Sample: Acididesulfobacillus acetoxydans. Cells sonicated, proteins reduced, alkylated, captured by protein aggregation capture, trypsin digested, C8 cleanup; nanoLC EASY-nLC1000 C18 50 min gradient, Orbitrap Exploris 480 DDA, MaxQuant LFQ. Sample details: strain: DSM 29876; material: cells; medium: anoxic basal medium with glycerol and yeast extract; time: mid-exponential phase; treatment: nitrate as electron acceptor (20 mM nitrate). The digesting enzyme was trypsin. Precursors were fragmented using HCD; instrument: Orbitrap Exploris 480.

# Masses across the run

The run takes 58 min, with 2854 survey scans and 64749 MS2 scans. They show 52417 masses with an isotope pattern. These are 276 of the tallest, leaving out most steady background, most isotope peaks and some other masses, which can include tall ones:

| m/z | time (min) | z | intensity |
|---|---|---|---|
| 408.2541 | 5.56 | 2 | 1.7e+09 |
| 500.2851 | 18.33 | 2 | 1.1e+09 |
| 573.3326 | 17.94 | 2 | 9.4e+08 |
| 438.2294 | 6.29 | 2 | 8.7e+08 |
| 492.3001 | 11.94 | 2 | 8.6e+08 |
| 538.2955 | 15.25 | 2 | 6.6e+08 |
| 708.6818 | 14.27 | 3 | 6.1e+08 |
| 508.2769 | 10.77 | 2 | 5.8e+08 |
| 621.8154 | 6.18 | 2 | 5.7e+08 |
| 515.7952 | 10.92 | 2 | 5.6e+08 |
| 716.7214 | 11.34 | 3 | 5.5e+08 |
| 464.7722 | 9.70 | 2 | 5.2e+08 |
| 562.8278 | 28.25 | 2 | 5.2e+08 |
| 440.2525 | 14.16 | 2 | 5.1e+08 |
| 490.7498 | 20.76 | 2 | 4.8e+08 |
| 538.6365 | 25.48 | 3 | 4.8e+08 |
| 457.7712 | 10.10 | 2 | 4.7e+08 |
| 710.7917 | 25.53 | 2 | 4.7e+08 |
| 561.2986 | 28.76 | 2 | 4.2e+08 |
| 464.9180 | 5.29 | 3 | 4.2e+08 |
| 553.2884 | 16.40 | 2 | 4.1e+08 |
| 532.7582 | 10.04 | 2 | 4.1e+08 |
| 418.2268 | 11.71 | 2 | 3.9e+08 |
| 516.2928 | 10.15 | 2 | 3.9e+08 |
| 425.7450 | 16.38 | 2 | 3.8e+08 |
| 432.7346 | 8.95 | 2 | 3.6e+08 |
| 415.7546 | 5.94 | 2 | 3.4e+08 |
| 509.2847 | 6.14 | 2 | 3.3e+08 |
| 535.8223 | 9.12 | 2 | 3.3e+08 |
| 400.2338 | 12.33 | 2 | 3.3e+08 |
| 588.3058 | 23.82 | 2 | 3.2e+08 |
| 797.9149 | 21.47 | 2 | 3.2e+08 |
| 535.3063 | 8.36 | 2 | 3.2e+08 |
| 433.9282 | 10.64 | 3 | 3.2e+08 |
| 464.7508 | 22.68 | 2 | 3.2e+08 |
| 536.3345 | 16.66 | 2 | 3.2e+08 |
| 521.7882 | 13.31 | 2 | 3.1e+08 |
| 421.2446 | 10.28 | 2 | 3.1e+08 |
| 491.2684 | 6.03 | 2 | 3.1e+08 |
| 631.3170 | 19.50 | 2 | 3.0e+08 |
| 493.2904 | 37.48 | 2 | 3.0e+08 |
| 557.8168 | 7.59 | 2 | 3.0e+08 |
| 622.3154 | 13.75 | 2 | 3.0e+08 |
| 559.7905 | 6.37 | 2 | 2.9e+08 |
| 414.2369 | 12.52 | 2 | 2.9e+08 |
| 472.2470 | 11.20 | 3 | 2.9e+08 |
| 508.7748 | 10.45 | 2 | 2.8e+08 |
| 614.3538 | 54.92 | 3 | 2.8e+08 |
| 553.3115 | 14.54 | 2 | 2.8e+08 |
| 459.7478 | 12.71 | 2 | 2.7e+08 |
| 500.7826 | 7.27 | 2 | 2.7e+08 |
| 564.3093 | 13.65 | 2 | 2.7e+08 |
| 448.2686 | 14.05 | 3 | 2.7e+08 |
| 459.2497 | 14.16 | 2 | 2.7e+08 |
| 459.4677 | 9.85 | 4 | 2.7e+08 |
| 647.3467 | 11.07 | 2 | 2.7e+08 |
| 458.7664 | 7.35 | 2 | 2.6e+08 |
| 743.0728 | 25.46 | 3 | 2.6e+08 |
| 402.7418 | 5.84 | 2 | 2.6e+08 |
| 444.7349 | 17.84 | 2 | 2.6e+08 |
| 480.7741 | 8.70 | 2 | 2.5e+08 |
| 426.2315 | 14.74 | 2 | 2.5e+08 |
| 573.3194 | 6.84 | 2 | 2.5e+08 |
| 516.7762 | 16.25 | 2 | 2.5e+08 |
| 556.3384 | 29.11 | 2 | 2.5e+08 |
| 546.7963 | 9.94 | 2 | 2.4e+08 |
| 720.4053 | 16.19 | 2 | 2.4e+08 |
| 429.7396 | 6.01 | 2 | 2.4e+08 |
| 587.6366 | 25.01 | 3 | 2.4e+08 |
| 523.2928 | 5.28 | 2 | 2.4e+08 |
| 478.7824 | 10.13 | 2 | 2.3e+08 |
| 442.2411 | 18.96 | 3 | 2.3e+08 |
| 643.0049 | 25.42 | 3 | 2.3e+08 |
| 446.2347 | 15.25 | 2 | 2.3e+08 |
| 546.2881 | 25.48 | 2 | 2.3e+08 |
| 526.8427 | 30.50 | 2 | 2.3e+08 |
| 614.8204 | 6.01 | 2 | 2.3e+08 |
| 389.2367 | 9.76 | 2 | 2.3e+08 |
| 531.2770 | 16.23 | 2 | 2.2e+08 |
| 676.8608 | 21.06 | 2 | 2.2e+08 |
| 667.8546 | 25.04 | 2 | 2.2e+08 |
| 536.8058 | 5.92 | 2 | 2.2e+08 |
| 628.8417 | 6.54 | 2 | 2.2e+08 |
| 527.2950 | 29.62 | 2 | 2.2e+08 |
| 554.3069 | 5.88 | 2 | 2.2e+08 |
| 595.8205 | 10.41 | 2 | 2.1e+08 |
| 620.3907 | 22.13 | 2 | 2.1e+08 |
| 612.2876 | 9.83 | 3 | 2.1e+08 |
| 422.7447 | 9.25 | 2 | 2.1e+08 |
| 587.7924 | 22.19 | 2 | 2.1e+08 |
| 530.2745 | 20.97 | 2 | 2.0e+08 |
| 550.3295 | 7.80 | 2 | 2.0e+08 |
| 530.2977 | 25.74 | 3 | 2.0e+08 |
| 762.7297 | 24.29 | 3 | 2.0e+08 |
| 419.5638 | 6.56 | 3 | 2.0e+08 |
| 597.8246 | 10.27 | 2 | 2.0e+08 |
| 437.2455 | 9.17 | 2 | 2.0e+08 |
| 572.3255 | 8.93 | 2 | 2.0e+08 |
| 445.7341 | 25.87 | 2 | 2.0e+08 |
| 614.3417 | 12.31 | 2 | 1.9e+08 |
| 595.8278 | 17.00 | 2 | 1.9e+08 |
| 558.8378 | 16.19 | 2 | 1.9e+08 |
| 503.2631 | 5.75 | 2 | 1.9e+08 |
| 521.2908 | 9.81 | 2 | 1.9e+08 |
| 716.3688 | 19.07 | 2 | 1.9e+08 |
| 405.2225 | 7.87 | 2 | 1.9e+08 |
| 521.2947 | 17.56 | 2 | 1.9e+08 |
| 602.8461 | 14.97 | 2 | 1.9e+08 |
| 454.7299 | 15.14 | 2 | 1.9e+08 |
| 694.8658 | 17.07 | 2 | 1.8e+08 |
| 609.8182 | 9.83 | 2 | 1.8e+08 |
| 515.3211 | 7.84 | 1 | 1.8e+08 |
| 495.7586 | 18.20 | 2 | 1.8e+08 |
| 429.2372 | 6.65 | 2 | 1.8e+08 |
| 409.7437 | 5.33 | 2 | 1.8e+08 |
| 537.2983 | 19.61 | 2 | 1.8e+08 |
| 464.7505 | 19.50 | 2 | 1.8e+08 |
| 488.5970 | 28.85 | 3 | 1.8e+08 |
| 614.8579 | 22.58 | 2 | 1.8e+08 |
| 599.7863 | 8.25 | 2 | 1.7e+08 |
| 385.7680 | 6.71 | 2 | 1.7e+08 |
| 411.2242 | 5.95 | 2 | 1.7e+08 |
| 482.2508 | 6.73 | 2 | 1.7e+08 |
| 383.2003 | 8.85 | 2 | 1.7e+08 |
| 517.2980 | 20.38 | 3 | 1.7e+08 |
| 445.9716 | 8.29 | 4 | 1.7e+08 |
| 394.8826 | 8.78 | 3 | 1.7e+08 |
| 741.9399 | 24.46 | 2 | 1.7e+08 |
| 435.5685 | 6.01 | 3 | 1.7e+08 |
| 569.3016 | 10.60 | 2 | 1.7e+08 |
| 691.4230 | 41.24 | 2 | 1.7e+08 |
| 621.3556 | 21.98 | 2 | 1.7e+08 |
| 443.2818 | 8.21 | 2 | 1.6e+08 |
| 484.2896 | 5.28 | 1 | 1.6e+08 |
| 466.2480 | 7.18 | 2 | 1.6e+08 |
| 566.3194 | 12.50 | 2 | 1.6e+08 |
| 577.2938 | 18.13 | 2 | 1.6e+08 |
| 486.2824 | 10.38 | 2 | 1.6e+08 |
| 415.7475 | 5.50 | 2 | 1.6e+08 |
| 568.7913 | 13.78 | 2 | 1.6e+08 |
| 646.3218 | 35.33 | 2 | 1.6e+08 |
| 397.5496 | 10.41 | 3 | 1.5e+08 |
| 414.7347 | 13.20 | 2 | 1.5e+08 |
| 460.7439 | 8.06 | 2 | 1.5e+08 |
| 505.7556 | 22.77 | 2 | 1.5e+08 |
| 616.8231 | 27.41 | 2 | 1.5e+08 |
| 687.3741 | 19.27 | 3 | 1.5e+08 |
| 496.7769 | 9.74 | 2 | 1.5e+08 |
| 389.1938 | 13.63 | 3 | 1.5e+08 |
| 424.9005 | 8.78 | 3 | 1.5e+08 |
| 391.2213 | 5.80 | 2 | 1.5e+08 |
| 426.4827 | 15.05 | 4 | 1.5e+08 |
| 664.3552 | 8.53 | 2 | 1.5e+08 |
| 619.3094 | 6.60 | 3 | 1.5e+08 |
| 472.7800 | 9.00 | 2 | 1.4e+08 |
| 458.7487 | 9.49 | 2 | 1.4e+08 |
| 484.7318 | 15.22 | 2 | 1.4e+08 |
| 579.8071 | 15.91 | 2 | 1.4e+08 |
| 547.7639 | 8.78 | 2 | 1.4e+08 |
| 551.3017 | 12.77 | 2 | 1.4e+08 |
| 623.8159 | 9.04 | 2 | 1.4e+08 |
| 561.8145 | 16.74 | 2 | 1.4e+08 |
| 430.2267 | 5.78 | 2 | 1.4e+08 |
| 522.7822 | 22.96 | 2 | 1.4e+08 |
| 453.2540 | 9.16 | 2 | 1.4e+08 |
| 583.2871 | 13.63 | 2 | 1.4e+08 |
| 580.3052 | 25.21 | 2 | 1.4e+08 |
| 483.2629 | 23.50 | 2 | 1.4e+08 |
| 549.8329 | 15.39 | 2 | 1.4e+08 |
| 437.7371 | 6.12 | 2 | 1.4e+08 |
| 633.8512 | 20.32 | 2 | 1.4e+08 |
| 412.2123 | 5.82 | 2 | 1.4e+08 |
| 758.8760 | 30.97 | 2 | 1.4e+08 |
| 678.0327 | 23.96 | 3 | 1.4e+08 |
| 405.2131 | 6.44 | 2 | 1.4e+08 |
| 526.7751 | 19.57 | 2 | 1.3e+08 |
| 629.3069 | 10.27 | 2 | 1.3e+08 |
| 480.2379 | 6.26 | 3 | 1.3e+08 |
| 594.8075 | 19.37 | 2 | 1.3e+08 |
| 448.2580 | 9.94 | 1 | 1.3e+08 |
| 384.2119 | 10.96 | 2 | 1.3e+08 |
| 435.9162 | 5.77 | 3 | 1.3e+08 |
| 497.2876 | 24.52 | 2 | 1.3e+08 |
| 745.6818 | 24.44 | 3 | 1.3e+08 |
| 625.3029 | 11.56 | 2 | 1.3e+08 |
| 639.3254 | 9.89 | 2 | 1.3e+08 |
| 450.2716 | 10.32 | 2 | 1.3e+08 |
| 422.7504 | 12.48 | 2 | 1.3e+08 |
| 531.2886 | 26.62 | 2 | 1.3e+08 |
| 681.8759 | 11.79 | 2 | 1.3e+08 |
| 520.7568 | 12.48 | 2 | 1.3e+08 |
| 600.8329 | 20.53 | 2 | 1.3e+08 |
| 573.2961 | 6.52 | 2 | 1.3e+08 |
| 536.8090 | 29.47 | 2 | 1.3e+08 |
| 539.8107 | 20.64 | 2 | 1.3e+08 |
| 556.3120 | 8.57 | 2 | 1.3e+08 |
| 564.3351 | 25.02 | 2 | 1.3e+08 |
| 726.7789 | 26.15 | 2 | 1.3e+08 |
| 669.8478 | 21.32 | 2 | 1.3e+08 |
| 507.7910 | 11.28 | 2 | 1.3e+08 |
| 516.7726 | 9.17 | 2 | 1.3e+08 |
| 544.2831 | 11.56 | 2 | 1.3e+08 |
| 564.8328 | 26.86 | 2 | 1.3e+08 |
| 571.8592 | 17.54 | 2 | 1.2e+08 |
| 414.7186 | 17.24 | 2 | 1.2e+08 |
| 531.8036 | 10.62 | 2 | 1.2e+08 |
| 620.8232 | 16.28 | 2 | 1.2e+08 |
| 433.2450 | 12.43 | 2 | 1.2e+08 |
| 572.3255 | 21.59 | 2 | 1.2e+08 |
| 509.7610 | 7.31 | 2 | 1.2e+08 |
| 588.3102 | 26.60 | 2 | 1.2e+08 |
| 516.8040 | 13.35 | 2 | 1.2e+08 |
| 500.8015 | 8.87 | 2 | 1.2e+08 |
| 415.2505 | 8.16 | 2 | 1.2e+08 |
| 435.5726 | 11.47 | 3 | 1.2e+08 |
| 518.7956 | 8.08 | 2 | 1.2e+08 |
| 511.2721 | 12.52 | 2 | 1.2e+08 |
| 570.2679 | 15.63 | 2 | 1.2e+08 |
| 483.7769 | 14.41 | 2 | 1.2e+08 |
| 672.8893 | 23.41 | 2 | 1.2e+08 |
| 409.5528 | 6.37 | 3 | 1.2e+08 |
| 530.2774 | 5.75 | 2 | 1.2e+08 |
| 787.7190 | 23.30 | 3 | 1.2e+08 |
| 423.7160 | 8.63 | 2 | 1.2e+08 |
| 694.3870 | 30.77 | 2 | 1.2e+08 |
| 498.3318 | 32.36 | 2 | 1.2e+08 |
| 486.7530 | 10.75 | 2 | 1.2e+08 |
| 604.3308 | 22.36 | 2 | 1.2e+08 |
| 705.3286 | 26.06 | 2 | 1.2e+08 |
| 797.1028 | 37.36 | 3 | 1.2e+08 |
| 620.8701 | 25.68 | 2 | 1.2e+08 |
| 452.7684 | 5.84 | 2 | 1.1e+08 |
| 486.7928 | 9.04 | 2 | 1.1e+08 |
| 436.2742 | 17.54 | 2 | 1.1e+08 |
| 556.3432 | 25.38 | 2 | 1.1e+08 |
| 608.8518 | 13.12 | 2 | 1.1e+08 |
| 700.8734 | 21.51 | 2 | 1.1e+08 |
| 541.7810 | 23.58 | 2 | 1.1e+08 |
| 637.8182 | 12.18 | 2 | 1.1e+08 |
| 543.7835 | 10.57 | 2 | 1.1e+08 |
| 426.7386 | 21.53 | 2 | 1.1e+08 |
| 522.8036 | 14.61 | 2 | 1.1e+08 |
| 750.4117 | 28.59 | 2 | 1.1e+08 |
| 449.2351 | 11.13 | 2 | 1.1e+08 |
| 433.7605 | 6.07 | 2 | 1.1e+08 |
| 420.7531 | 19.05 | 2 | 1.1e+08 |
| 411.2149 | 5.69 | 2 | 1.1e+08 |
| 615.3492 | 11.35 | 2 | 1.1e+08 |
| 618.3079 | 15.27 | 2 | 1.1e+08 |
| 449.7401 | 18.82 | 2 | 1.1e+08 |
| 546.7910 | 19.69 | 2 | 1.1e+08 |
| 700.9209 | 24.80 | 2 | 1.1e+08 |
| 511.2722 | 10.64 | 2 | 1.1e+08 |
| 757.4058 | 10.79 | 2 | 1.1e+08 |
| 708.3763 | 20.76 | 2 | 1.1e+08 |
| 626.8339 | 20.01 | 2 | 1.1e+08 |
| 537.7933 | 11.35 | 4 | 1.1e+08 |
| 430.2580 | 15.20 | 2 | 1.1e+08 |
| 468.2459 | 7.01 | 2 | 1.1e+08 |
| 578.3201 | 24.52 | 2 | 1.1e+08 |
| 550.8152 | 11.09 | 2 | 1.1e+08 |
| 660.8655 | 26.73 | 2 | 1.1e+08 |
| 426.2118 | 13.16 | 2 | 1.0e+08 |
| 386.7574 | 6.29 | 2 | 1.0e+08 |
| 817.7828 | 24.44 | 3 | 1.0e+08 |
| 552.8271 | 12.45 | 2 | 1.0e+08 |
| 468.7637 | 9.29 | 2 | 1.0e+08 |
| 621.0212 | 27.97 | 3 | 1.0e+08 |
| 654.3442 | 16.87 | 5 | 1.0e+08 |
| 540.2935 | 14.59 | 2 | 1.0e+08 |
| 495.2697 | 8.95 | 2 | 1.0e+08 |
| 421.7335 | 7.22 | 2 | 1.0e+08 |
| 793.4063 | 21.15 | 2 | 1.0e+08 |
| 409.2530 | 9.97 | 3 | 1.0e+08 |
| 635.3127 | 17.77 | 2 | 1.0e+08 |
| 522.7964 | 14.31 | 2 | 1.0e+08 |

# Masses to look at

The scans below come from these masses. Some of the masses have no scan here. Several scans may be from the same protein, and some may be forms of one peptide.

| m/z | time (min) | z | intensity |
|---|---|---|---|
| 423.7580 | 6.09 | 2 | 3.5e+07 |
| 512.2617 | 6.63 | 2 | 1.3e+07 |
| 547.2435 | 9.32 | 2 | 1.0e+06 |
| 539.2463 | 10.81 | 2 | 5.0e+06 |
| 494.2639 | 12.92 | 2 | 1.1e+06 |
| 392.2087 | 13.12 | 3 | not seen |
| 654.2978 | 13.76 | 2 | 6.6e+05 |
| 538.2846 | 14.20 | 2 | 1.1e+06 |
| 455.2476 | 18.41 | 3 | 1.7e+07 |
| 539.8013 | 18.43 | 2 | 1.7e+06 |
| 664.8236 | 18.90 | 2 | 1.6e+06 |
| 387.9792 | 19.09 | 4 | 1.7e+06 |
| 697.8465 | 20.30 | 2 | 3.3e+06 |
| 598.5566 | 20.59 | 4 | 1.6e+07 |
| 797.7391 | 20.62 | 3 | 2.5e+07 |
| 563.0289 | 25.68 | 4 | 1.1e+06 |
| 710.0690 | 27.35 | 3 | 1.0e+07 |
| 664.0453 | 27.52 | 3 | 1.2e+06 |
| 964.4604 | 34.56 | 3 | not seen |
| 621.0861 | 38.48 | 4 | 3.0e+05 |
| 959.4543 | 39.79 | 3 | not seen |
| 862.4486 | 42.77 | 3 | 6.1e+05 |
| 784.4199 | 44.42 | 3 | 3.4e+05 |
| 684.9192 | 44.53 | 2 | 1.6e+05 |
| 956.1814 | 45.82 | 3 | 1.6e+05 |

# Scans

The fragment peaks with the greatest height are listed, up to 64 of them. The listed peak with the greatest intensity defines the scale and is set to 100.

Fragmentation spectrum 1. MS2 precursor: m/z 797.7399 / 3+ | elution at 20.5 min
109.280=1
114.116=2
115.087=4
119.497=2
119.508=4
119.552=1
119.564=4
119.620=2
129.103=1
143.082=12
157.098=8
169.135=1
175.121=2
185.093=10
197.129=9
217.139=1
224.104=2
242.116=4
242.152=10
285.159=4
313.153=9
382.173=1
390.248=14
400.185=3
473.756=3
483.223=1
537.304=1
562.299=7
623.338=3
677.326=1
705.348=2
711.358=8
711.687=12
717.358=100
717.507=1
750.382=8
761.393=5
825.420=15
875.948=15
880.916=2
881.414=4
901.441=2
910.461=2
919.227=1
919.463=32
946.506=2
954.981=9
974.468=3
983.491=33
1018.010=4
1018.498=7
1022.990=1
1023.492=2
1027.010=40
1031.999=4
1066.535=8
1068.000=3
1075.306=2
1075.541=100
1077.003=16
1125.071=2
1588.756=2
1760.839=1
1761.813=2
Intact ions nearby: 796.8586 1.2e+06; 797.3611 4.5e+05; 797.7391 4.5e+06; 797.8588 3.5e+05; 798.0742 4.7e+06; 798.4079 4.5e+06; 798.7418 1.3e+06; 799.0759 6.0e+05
Best candidate: AAVPSGASTGAFEAVELRDGDKSR, fairly confident, 95%
Source protein: Enolase (eno, A0A8S0W6A8)
Fragment annotation: {"175.121": "y1", "390.248": "y3", "562.299": "y5", "677.326": "y6", "946.506": "y8", "473.756": "y8(2+)", "623.338": "y11(2+)", "761.393": "y13(2+)", "825.420": "y15(2+)", "875.948": "y16(2+)", "919.463": "y17(2+)", "954.981": "y18(2+)", "983.491": "y19(2+)", "1027.010": "y20(2+)", "717.358": "y21(3+)", "1125.071": "y22(2+)", "750.382": "y22(3+)", "143.082": "b2", "242.152": "b3", "910.461": "y17-H2O(2+)", "1018.010": "y20-H2O(2+)", "1018.498": "y20-NH3(2+)", "1066.535": "y21-H2O(2+)", "115.087": "a2", "157.098": "internal PS-CO", "169.135": "internal VP-CO", "185.093": "internal PS", "197.129": "internal VP", "224.104": "internal PSG-H2O", "242.116": "internal PSG", "313.153": "internal PSGA", "400.185": "internal PSGAS"}

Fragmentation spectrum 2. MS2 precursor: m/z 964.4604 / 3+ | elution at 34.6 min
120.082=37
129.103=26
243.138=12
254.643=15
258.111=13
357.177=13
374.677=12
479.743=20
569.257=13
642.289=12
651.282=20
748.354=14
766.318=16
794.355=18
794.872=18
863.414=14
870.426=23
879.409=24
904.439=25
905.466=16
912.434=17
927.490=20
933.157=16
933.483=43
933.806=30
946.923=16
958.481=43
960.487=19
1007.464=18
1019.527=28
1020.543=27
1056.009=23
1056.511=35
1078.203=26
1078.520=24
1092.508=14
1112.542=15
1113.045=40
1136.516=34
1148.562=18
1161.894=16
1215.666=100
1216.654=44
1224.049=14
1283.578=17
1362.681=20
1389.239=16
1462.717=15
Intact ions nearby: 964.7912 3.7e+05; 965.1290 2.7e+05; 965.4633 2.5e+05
Best candidate: HADNNVDIQEFM(+15.99)VM(+15.99)PVGAANFAEALR, fairly confident, 90%
Source protein: Enolase (eno, A0A8S0W6A8)
Fragment annotation: {"1019.527": "y10", "1215.666": "y12", "1362.681": "y13", "651.282": "b6", "766.318": "b7", "879.409": "b8", "1007.464": "b9", "1136.516": "b10", "1283.578": "b11", "642.289": "b11(2+)", "1112.542": "y20-NH3(2+)", "120.082": "imm. F"}

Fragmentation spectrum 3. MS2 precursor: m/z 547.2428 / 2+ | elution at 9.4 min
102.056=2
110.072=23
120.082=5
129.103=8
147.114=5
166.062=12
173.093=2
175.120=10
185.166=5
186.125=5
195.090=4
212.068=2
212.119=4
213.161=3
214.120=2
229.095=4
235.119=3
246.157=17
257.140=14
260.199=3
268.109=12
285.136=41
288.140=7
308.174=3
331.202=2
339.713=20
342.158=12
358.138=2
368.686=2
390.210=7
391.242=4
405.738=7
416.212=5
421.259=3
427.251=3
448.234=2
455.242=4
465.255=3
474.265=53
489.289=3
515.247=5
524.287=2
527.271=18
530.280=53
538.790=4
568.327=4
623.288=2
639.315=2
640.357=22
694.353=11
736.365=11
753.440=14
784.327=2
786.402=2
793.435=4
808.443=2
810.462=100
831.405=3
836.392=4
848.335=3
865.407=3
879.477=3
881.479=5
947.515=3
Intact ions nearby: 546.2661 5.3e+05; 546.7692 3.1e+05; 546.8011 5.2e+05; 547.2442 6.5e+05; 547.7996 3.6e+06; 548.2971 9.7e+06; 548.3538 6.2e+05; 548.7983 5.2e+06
Best candidate: M(+15.99)DHGYLDAR, confident, 98%
Source protein: UDP-N-acetylglucosamine 1-carboxyvinyltransferase (murA, A0A8S0VVK7)
Fragment annotation: {"175.120": "y1", "246.157": "y2", "474.265": "y4", "694.353": "y6", "831.405": "y7", "416.212": "y7(2+)", "848.335": "b7", "784.327": "b7-CH4SO", "110.072": "imm. H"}
Apparently also in the isolation window: FHGLLHSGAR (2+), giving b2 285.136, b3 342.158, y4 390.210, b4 455.242, y5 527.271, b5 568.327, y6 640.357, y7 753.440, y8 810.462, y9 947.515

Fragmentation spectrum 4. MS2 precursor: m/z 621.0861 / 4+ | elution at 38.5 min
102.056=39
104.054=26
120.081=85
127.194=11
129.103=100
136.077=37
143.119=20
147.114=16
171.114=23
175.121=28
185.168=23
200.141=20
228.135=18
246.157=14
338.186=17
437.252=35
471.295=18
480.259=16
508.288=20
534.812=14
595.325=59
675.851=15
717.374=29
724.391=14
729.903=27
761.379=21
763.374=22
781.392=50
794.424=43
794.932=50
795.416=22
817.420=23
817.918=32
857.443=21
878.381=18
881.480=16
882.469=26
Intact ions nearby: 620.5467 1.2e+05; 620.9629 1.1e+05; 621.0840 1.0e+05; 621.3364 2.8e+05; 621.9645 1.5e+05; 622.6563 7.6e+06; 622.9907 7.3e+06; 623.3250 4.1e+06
Best candidate: VAKYNELLRIEEELGESAVYR, fairly confident, 90%
Source protein: Enolase (eno, A0A8S0W6A8)
Fragment annotation: {"175.121": "y1", "338.186": "y2", "437.252": "y3", "508.288": "y4", "595.325": "y5", "781.392": "y7", "171.114": "b2", "729.903": "b12(2+)", "794.424": "b13(2+)", "763.374": "y7-H2O", "143.119": "a2", "102.056": "imm. E", "136.077": "imm. Y", "794.932": "b13(2+) iso1"}

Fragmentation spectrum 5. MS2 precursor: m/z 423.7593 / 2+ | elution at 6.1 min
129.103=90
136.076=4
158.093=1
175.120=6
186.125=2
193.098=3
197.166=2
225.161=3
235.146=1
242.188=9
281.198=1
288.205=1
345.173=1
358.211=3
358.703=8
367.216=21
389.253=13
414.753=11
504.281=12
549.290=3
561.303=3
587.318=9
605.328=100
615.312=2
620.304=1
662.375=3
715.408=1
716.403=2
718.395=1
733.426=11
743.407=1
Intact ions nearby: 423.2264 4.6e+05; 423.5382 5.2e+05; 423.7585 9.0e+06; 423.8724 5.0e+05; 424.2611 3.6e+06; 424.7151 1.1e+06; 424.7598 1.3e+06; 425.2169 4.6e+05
Best candidate: LKTDTLR, confident, 99%
Source protein: Predicted metal-binding protein (DEACI_0861, A0A8S0W6X1)
Fragment annotation: {"175.120": "y1", "288.205": "y2", "389.253": "y3", "504.281": "y4", "605.328": "y5", "733.426": "y6", "367.216": "y6(2+)", "242.188": "b2", "158.093": "y1-NH3", "587.318": "y5-H2O", "715.408": "y6-H2O", "716.403": "y6-NH3", "358.211": "y6-H2O(2+)", "358.703": "y6-NH3(2+)", "225.161": "b2-NH3", "414.753": "precursor-H2O(2+)"}

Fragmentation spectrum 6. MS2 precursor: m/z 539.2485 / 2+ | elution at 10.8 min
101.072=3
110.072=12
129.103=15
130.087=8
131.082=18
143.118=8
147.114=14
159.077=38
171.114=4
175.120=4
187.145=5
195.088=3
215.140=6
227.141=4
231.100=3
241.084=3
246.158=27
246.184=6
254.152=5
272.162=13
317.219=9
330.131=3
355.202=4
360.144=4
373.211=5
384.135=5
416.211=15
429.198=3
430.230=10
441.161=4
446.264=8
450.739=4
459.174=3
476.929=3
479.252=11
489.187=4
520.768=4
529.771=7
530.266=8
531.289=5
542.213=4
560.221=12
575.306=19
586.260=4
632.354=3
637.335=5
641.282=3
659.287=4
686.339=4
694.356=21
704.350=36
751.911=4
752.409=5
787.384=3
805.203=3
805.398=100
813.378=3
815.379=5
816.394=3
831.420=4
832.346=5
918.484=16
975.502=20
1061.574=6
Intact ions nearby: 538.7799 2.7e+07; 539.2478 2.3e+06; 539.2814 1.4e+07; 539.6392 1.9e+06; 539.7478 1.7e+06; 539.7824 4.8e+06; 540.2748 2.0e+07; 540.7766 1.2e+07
Compared with scan 3, the neutral mass is about 15.99 Da lighter. Shared peaks include scan 3's y1, y2, y6, y7 and y7(2+). Shifted by that mass: scan 3's b7 to 832.346.
Best candidate: MDHGYLDAR, confident, 99%
Source protein: UDP-N-acetylglucosamine 1-carboxyvinyltransferase (murA, A0A8S0VVK7)
Fragment annotation: {"175.120": "y1", "246.158": "y2", "637.335": "y5", "694.356": "y6", "831.420": "y7", "416.211": "y7(2+)", "384.135": "b3", "441.161": "b4", "832.346": "b7", "110.072": "imm. H"}
Apparently also in the isolation window: TGLTEEEAVK (2+), giving y1 147.114, b2 159.077, y2 246.184, b3 272.162, y3 317.219, b4 373.211, y4 446.264, y5 575.306, y6 704.350, y7 805.398, y8 918.484, y9 975.502

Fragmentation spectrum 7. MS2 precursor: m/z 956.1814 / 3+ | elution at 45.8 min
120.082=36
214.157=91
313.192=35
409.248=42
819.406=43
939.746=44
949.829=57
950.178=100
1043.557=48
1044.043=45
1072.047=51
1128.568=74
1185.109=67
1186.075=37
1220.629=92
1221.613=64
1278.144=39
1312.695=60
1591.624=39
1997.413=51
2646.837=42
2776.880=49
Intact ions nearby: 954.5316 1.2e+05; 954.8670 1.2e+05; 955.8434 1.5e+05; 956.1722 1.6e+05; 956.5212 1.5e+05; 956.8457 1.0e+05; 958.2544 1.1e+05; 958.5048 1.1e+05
Best candidate: QIALAIDTAATELYRDGIYNLAGEGVK with an M+1 precursor, tentative, 60% or anything else, tentative, 40%
Source protein: Enolase (eno, A0A8S0W6A8), if the peptide is right
Fragment annotation: {"1128.568": "y21(2+)", "1185.109": "y22(2+)", "1220.629": "y23(2+)", "1312.695": "y25(2+)", "313.192": "b3", "409.248": "b4-NH3", "214.157": "a2"}

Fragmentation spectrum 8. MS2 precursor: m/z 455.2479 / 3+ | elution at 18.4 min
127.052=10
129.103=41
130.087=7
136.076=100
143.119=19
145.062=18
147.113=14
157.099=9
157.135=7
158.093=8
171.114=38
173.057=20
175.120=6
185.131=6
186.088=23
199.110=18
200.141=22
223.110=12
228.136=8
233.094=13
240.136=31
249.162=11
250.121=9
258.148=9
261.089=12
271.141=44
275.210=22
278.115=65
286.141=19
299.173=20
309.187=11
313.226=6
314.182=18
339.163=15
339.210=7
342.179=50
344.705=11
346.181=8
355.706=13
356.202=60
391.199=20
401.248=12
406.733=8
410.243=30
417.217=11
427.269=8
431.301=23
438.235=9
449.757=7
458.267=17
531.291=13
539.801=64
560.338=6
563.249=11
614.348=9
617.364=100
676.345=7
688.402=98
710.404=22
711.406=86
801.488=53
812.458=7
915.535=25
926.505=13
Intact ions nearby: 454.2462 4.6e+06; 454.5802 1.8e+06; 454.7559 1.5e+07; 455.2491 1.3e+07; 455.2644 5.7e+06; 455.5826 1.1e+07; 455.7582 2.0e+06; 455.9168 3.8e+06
Best candidate: DGIYNLAGEGVKK, confident, 99%
Source protein: Enolase (eno, A0A8S0W6A8)
Fragment annotation: {"147.113": "y1", "275.210": "y2", "431.301": "y4", "560.338": "y5", "617.364": "y6", "309.187": "y6(2+)", "688.402": "y7", "344.705": "y7(2+)", "801.488": "y8", "401.248": "y8(2+)", "915.535": "y9", "458.267": "y9(2+)", "539.801": "y10(2+)", "173.057": "b2", "286.141": "b3", "563.249": "b5", "129.103": "y1-H2O", "130.087": "y1-NH3", "449.757": "y9-NH3(2+)", "531.291": "y10-NH3(2+)", "145.062": "a2", "258.148": "a3", "143.119": "internal GI-CO", "157.099": "internal GV", "157.135": "internal LA-CO", "171.114": "internal GI", "185.131": "internal LA", "200.141": "internal NL-CO", "228.136": "internal NL", "250.121": "internal YN-CO", "278.115": "internal YN", "299.173": "internal NLA", "391.199": "internal IYN", "136.076": "imm. Y"}

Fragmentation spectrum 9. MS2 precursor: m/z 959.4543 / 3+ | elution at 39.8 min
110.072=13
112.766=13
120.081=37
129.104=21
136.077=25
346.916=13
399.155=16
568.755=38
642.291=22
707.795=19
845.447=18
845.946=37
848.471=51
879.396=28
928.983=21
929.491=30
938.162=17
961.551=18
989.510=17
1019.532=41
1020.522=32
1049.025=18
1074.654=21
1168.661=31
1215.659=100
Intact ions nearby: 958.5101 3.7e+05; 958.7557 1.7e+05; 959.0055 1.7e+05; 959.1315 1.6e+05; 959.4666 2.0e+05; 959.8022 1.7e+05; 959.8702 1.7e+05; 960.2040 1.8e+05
Best candidate: HADNNVDIQEFMVM(+15.99)PVGAANFAEALR with an M+1 precursor, doubtful, 30% or HADNNVDIQEFM(+15.99)VMPVGAANFAEALR with an M+1 precursor, doubtful, 25% or anything else, tentative, 45%
Source protein: Enolase (eno, A0A8S0W6A8), if the peptide is right
Fragment annotation for the leading candidate: {"1019.532": "y10", "1215.659": "y12", "879.396": "b8", "568.755": "b10(2+)", "642.291": "b11(2+)", "110.072": "imm. H", "120.081": "imm. F"}

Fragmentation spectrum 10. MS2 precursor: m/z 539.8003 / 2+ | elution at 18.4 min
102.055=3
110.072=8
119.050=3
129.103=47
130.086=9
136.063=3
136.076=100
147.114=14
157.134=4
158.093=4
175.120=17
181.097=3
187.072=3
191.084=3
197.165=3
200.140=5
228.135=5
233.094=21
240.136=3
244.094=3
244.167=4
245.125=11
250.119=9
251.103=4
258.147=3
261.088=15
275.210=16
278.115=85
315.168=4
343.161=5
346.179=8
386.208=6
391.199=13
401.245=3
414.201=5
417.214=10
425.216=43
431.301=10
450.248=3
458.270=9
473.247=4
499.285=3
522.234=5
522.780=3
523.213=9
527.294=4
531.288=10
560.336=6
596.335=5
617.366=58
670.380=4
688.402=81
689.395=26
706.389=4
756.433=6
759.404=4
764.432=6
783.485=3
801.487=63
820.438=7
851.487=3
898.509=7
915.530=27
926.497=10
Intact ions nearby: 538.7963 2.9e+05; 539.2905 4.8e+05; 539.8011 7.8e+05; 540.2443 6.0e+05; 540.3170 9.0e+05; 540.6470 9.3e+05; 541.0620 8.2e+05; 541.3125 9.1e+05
Compared with scan 8, this peptide measures about 285.14 Da lighter. The two peak together, so the shorter may have broken off the longer in the ion source. Recurring here: scan 8's y2, y4, y6, y7, y8, y8(2+), y9 and y9(2+). Shifted by that mass: scan 8's b5 to 278.115 (b2 here).
Best candidate: YNLAGEGVKK, confident, 99%
Source protein: Enolase (eno, A0A8S0W6A8)
Fragment annotation: {"147.114": "y1", "275.210": "y2", "431.301": "y4", "617.366": "y6", "688.402": "y7", "801.487": "y8", "401.245": "y8(2+)", "915.530": "y9", "458.270": "y9(2+)", "278.115": "b2", "391.199": "b3", "129.103": "y1-H2O", "130.086": "y1-NH3", "898.509": "y9-NH3", "261.088": "b2-NH3", "250.119": "a2", "531.288": "precursor-NH3(2+)", "187.072": "internal GE", "200.140": "internal NL-CO", "228.135": "internal NL", "244.094": "internal GEG", "343.161": "internal GEGV", "102.055": "imm. E", "136.076": "imm. Y"}

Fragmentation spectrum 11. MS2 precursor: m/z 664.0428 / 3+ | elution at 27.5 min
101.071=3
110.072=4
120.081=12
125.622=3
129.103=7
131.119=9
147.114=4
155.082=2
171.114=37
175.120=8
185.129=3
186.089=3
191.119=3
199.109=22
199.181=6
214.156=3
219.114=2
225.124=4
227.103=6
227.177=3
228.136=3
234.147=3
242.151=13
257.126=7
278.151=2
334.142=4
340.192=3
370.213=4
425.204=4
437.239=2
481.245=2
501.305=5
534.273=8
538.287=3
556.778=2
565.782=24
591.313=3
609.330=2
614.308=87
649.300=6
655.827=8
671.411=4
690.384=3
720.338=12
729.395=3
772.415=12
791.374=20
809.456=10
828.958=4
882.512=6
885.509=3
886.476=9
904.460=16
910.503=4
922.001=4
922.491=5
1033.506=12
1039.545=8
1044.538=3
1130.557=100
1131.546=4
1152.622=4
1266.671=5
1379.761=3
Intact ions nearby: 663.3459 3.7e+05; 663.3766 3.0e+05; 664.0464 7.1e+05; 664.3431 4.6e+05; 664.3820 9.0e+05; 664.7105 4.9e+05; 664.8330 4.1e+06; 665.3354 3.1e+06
Best candidate: LQAGQILNIETPHELVSK, fairly confident, 90%
Source protein: UDP-N-acetylglucosamine 1-carboxyvinyltransferase (murA, A0A8S0VVK7)
Fragment annotation: {"147.114": "y1", "234.147": "y2", "809.456": "y7", "910.503": "y8", "1039.545": "y9", "1152.622": "y10", "1266.671": "y11", "1379.761": "y12", "690.384": "y12(2+)", "242.151": "b2", "370.213": "b4", "129.103": "y1-H2O", "225.124": "b2-NH3", "481.245": "b5-NH3", "214.156": "a2", "101.071": "imm. Q", "110.072": "imm. H"}
Apparently also in the isolation window: TPPELAADIMDR (2+), giving y1 175.120, b2 199.109, b4 425.204, y4 534.273, b5 538.287, b6 609.330, y5 649.300, y6 720.338, y7 791.374, y8 904.460, y9 1033.506, y10 1130.557

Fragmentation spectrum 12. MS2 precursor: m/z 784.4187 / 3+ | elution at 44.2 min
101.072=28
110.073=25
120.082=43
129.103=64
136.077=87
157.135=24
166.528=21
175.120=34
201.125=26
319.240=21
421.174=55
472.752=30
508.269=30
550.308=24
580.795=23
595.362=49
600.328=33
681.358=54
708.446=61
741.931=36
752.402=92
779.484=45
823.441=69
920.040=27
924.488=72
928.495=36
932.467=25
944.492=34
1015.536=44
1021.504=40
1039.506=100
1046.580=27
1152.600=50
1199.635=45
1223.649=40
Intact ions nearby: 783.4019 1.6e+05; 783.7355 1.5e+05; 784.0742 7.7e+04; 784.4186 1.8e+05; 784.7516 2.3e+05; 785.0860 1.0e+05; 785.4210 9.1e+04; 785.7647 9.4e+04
Best candidate: AGYEPGKQIALAIDTAATELYR, confident, 99%
Source protein: Enolase (eno, A0A8S0W6A8)
Fragment annotation: {"175.120": "y1", "681.358": "y5", "752.402": "y6", "823.441": "y7", "924.488": "y8", "1039.506": "y9", "1152.600": "y10", "1223.649": "y11", "421.174": "b4", "944.492": "b9", "472.752": "b9(2+)", "1015.536": "b10", "508.269": "b10(2+)", "1199.635": "b12", "600.328": "b12(2+)", "1021.504": "y9-H2O", "101.072": "a2", "595.362": "internal PGKQIA", "136.077": "imm. Y"}

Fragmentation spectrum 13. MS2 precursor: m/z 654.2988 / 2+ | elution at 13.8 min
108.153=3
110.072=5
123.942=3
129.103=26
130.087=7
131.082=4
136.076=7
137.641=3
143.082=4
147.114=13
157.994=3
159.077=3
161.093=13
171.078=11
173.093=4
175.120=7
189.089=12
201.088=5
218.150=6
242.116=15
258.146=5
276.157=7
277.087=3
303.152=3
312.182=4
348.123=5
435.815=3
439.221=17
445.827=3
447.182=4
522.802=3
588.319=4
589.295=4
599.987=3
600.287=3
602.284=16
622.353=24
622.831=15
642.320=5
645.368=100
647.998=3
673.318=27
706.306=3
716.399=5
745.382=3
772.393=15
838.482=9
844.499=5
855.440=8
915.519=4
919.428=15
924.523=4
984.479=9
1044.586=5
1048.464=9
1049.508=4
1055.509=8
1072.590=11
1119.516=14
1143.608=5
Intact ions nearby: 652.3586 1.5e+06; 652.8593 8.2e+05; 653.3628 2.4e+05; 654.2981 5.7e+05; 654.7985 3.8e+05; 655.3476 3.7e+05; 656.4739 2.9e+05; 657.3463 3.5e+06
Best candidate: TSAEM(+15.99)VAYYEK, confident, 99%
Source protein: Enolase (eno, A0A8S0W6A8)
Fragment annotation: {"147.114": "y1", "276.157": "y2", "439.221": "y3", "602.284": "y4", "673.318": "y5", "772.393": "y6", "919.428": "y7", "1048.464": "y8", "1119.516": "y9", "189.089": "b2", "706.306": "b7", "129.103": "y1-H2O", "130.087": "y1-NH3", "258.146": "y2-H2O", "1055.509": "y9-CH4SO", "171.078": "b2-H2O", "242.116": "b3-H2O", "161.093": "a2", "348.123": "internal AEM(+15.99)", "136.076": "imm. Y"}

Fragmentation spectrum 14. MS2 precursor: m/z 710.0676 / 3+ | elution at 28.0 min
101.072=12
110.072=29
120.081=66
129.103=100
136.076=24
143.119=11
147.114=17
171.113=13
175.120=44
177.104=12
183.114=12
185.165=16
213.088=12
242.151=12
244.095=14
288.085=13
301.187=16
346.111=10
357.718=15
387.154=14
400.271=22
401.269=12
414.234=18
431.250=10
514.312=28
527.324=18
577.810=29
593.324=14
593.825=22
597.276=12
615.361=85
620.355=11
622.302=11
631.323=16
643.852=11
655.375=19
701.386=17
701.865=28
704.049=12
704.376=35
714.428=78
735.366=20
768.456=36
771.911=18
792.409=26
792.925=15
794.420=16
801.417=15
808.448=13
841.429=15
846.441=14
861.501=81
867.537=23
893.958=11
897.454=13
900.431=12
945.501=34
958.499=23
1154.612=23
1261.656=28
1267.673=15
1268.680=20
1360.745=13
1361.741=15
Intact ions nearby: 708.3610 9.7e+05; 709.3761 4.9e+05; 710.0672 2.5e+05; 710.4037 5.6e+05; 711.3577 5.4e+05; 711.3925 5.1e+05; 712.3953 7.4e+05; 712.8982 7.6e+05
Best candidate: LGDKIQLVGDDLFVTNPKR, confident, 99%
Source protein: Enolase (eno, A0A8S0W6A8)
Fragment annotation: {"175.120": "y1", "400.271": "y3", "514.312": "y4", "615.361": "y5", "714.428": "y6", "357.718": "y6(2+)", "861.501": "y7", "431.250": "y7(2+)", "1261.656": "y11", "631.323": "y11(2+)", "1360.745": "y12", "171.113": "b2", "414.234": "b4", "527.324": "b5", "655.375": "b6", "768.456": "b7", "867.537": "b8", "1154.612": "b11", "577.810": "b11(2+)", "1267.673": "b12", "593.825": "y10-H2O(2+)", "792.925": "y14-NH3(2+)", "143.119": "a2", "704.049": "precursor-H2O(3+)", "704.376": "precursor-NH3(3+)", "242.151": "internal IQ", "288.085": "internal GDD", "387.154": "internal VGDD", "101.072": "imm. Q", "120.081": "imm. F", "1268.680": "b12 iso1", "1361.741": "y12 iso1"}

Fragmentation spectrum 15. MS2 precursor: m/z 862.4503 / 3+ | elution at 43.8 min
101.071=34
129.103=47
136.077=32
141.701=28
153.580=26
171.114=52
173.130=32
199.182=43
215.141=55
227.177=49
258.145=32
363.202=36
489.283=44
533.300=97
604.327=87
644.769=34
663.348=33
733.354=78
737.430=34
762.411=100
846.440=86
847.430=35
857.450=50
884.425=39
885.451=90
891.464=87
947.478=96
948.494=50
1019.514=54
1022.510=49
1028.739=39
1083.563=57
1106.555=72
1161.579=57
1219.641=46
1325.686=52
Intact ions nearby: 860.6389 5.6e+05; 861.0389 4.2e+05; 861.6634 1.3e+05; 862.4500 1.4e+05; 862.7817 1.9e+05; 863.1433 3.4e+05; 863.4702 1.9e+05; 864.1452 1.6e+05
Best candidate: EILDSRGNPTIEVDVTLEDGSLGR, fairly confident, 90%
Source protein: Enolase (eno, A0A8S0W6A8)
Fragment annotation: {"489.283": "y5", "733.354": "y7", "846.440": "y8", "947.478": "y9", "1161.579": "y11", "885.451": "b8", "1083.563": "b10", "1325.686": "b12", "663.348": "b12(2+)", "1106.555": "y21-H2O(2+)", "1219.641": "y23-H2O(2+)", "215.141": "a2", "258.145": "internal GSL"}

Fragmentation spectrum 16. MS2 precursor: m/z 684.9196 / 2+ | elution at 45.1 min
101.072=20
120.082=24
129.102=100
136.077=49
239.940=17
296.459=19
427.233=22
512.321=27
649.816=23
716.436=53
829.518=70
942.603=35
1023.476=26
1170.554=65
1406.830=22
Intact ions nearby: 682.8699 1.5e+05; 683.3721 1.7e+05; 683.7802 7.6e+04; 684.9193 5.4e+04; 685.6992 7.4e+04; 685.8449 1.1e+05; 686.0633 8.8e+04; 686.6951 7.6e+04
Best candidate: LGANAILGVSLAAAK, tentative, 60% or anything else, tentative, 40%
Source protein: Enolase (eno, A0A8S0W6A8), if the peptide is right
Fragment annotation: {"716.436": "y8", "829.518": "y9", "942.603": "y10", "427.233": "b5", "129.102": "y1-H2O"}

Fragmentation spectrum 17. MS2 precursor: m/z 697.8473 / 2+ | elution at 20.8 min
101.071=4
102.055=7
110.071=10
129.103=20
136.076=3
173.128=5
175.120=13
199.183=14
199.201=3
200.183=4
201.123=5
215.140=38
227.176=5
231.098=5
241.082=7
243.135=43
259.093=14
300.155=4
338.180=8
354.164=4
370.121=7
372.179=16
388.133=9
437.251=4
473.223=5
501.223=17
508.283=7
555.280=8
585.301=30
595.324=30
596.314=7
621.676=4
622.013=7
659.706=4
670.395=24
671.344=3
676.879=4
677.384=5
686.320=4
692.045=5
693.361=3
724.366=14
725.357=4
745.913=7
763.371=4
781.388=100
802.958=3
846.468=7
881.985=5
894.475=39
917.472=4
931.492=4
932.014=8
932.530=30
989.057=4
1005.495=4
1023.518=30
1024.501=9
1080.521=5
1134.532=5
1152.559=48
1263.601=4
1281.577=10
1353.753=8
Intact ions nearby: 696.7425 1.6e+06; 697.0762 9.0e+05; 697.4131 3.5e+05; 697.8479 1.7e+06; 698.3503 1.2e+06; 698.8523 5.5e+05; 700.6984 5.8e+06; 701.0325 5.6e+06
Against scan 4, this peptide measures about 1086.64 Da lighter. The peaks in common include scan 4's y1, y2, y3, y5 and y7.
Best candidate: IEEELGESAVYR, confident, 99%
Source protein: Enolase (eno, A0A8S0W6A8)
Fragment annotation: {"175.120": "y1", "338.180": "y2", "437.251": "y3", "595.324": "y5", "724.366": "y6", "781.388": "y7", "894.475": "y8", "1023.518": "y9", "1152.559": "y10", "243.135": "b2", "372.179": "b3", "501.223": "b4", "763.371": "y7-H2O", "1005.495": "y9-H2O", "1263.601": "y11-H2O", "354.164": "b3-H2O", "215.140": "a2", "231.098": "internal EE-CO", "241.082": "internal EE-H2O", "259.093": "internal EE", "300.155": "internal ELG", "102.055": "imm. E", "136.076": "imm. Y"}

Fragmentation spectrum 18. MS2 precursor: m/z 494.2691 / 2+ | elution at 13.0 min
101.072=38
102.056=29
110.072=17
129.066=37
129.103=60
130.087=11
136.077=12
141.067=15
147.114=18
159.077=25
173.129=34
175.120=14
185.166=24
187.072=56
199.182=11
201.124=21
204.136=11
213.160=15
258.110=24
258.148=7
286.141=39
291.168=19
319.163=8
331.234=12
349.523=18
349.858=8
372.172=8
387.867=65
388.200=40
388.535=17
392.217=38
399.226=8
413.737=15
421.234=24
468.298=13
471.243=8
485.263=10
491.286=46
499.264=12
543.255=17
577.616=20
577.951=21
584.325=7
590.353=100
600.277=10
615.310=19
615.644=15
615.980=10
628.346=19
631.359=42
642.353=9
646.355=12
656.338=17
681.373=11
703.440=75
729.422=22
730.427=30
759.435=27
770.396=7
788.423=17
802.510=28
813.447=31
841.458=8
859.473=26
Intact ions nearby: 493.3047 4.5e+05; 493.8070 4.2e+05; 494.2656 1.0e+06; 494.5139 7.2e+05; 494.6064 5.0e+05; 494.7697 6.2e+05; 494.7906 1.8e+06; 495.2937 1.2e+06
Best candidate: GAEVYHALK, confident, 99%
Source protein: Enolase (eno, A0A8S0W6A8)
Fragment annotation: {"147.114": "y1", "331.234": "y3", "468.298": "y4", "631.359": "y5", "730.427": "y6", "859.473": "y7", "129.066": "b2", "258.110": "b3", "129.103": "y1-H2O", "130.087": "y1-NH3", "841.458": "y7-H2O", "421.234": "y7-H2O(2+)", "101.072": "a2", "485.263": "precursor-H2O(2+)", "372.172": "internal YHA", "102.056": "imm. E", "110.072": "imm. H", "136.077": "imm. Y"}

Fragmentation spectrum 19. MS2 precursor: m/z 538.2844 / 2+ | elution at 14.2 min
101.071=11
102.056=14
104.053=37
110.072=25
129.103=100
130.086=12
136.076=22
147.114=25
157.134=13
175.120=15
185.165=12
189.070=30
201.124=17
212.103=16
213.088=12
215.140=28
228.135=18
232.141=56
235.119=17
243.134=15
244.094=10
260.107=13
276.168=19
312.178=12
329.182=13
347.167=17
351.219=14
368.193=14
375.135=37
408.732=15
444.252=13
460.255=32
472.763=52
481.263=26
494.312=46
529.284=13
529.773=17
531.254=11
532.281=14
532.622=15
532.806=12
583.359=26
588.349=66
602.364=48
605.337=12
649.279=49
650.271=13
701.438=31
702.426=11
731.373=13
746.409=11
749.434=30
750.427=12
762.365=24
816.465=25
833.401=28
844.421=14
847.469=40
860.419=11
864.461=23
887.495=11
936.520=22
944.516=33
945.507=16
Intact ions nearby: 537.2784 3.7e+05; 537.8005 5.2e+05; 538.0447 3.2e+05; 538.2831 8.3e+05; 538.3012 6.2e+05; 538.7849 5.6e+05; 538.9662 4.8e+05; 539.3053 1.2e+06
Best candidate: MGADIKIDGR, confident, 99%
Source protein: UDP-N-acetylglucosamine 1-carboxyvinyltransferase (murA, A0A8S0VVK7)
Fragment annotation: {"175.120": "y1", "232.141": "y2", "347.167": "y3", "460.255": "y4", "588.349": "y5", "701.438": "y6", "351.219": "y6(2+)", "816.465": "y7", "408.732": "y7(2+)", "887.495": "y8", "444.252": "y8(2+)", "944.516": "y9", "472.763": "y9(2+)", "189.070": "b2", "260.107": "b3", "375.135": "b4", "844.421": "b8", "529.284": "precursor-H2O(2+)", "529.773": "precursor-NH3(2+)", "244.094": "internal GAD", "104.053": "imm. M"}

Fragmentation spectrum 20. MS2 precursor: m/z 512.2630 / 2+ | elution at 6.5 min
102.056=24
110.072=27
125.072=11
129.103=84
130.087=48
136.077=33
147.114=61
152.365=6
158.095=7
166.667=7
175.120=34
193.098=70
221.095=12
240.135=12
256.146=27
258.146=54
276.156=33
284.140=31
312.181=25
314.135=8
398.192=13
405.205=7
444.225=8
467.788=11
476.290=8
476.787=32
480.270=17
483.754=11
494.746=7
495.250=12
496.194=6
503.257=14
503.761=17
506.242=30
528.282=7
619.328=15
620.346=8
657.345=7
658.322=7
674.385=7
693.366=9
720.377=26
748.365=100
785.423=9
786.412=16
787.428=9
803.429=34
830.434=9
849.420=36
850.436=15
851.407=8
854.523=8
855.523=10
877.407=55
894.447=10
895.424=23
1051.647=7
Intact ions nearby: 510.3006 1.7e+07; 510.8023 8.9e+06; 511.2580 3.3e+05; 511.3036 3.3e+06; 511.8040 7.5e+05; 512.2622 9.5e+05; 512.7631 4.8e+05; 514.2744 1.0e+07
Best candidate: GYERIEEK, confident, 99%
Source protein: UDP-N-acetylglucosamine 1-carboxyvinyltransferase (murA, A0A8S0VVK7)
Fragment annotation: {"147.114": "y1", "276.156": "y2", "405.205": "y3", "674.385": "y5", "803.429": "y6", "483.754": "y7(2+)", "221.095": "b2", "506.242": "b4", "619.328": "b5", "748.365": "b6", "877.407": "b7", "129.103": "y1-H2O", "130.087": "y1-NH3", "258.146": "y2-H2O", "657.345": "y5-NH3", "785.423": "y6-H2O", "786.412": "y6-NH3", "193.098": "a2", "849.420": "a7", "503.257": "precursor-H2O(2+)", "528.282": "internal ERIE", "102.056": "imm. E", "136.077": "imm. Y", "503.761": "precursor-H2O(2+) iso1"}

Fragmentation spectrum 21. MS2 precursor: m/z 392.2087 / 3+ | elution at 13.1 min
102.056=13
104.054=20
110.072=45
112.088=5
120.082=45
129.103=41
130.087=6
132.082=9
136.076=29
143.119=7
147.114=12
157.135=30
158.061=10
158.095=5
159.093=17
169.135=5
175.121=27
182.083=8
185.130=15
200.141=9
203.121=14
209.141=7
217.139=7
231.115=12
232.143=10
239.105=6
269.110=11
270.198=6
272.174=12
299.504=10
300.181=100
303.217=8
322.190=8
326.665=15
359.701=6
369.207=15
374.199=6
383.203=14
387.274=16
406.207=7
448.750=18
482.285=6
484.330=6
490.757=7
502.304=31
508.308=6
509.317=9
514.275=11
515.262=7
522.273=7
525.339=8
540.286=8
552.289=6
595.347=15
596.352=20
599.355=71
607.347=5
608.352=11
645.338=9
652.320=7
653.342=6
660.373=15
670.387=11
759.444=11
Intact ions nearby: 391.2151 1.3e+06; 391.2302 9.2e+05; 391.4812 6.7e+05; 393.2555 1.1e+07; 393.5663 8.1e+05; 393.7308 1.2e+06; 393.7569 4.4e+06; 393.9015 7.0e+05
Best candidate: FMHVDELKR, fairly confident, 95%
Source protein: UDP-N-acetylglucosamine 1-carboxyvinyltransferase (murA, A0A8S0VVK7)
Fragment annotation: {"175.121": "y1", "303.217": "y2", "660.373": "y5", "759.444": "y6", "448.750": "y7(2+)", "299.504": "y7(3+)", "514.275": "y8(2+)", "158.095": "y1-NH3", "200.141": "y3-NH3(2+)", "102.056": "imm. E", "104.054": "imm. M", "110.072": "imm. H", "112.088": "imm. R-NH3", "120.082": "imm. F"}

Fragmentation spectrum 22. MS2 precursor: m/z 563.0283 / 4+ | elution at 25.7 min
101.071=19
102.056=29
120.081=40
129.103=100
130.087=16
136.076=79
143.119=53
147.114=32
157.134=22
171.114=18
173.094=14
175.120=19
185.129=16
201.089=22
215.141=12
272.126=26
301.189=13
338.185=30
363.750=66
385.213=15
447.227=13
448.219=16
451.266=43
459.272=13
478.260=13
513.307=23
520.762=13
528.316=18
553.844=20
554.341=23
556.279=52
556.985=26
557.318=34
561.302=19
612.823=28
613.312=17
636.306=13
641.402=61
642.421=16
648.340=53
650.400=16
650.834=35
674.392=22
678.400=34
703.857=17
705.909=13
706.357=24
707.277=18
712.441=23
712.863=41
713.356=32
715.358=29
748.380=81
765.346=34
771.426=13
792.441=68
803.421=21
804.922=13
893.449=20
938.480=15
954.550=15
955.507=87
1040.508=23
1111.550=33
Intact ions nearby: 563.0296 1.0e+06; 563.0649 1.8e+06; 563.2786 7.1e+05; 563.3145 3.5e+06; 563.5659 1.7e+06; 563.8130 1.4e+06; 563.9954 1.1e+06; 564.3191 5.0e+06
Best candidate: IEDSFDIESMQALEKQHTK, fairly confident, 90%
Source protein: Predicted metal-binding protein (DEACI_0861, A0A8S0W6X1)
Fragment annotation: {"147.114": "y1", "385.213": "y3", "954.550": "y8", "650.834": "y11(2+)", "715.358": "y12(2+)", "707.277": "b6", "129.103": "y1-H2O", "130.087": "y1-NH3", "706.357": "y12-H2O(2+)", "215.141": "a2", "101.071": "imm. Q", "102.056": "imm. E", "120.081": "imm. F"}

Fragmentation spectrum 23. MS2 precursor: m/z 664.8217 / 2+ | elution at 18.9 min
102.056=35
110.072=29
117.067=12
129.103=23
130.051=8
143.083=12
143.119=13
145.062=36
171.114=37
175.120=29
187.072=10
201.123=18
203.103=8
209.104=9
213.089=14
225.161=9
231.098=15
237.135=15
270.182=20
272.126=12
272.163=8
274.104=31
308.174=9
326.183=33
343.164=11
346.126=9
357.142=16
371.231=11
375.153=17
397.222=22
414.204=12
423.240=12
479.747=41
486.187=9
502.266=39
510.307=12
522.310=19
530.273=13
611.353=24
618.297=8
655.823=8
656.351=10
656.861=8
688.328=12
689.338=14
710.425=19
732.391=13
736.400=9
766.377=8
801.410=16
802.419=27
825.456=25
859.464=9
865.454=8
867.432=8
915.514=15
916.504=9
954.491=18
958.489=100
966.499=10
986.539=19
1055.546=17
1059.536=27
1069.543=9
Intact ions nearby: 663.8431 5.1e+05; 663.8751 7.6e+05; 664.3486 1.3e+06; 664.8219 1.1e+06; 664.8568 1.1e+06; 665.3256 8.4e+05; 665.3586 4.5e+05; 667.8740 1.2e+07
Best candidate: SGETEDVTLAHVA, confident, 99%
Source protein: Enolase (eno, A0A8S0W6A8)
Fragment annotation: {"326.183": "y3", "397.222": "y4", "510.307": "y5", "611.353": "y6", "710.425": "y7", "825.456": "y8", "954.491": "y9", "1055.546": "y10", "145.062": "b2", "274.104": "b3", "375.153": "b4", "171.114": "y2-H2O", "308.174": "y3-H2O", "357.142": "b4-H2O", "486.187": "b5-H2O", "117.067": "a2", "655.823": "precursor-H2O(2+)", "346.126": "internal TED", "423.240": "internal TLAH", "102.056": "imm. E", "110.072": "imm. H"}

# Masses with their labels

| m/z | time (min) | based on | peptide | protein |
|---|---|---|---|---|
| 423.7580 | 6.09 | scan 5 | LKTDTLR | Predicted metal-binding protein (A0A8S0W6X1) |
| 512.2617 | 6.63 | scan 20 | GYERIEEK | murA |
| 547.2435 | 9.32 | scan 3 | M(+15.99)DHGYLDAR | murA |
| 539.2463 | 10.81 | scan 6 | MDHGYLDAR | murA |
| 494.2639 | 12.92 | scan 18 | GAEVYHALK | eno |
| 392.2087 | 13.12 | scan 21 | FMHVDELKR | murA |
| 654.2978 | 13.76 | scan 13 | TSAEM(+15.99)VAYYEK | eno |
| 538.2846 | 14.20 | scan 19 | MGADIKIDGR | murA |
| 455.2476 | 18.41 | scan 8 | DGIYNLAGEGVKK | eno |
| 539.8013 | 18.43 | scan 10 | YNLAGEGVKK | eno |
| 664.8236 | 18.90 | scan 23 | SGETEDVTLAHVA | eno |
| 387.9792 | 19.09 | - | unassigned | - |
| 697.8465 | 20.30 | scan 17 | IEEELGESAVYR | eno |
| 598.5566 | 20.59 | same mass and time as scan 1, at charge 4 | AAVPSGASTGAFEAVELRDGDKSR | eno |
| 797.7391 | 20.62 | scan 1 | AAVPSGASTGAFEAVELRDGDKSR | eno |
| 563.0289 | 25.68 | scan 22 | IEDSFDIESMQALEKQHTK | Predicted metal-binding protein (A0A8S0W6X1) |
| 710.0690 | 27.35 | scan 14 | LGDKIQLVGDDLFVTNPKR | eno |
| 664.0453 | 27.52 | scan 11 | LQAGQILNIETPHELVSK | murA |
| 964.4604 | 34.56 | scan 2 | HADNNVDIQEFM(+15.99)VM(+15.99)PVGAANFAEALR | eno |
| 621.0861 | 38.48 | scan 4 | VAKYNELLRIEEELGESAVYR | eno |
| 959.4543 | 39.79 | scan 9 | HADNNVDIQEFMVM(+15.99)PVGAANFAEALR with an M+1 precursor (only a guess) | eno, if the peptide is right |
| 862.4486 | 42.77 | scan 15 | EILDSRGNPTIEVDVTLEDGSLGR | eno |
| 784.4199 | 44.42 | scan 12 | AGYEPGKQIALAIDTAATELYR | eno |
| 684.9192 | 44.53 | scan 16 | LGANAILGVSLAAAK (uncertain) | eno, if the peptide is right |
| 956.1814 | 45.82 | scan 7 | QIALAIDTAATELYRDGIYNLAGEGVK with an M+1 precursor (uncertain) | eno, if the peptide is right |

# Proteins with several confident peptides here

- Scans 1, 2, 4, 8, 10, 12, 13, 14, 15, 17, 18 and 23: 12 peptides of Enolase (eno, A0A8S0W6A8). These scans cover residues 11-58, 155-180, 182-190, 229-274, 303-321, 367-379 and 398-418 of its 425 residues. Scans 7, 9 and 16 may belong here too.
- Scans 3, 6, 11, 19, 20 and 21: 5 peptides of UDP-N-acetylglucosamine 1-carboxyvinyltransferase (murA, A0A8S0VVK7). These scans cover residues 73-90, 139-147, 331-349 and 397-404 of its 416 residues.
- Scans 5 and 22: 2 peptides of Predicted metal-binding protein (DEACI_0861, A0A8S0W6X1). These scans cover residues 22-28 and 80-98 of its 179 residues.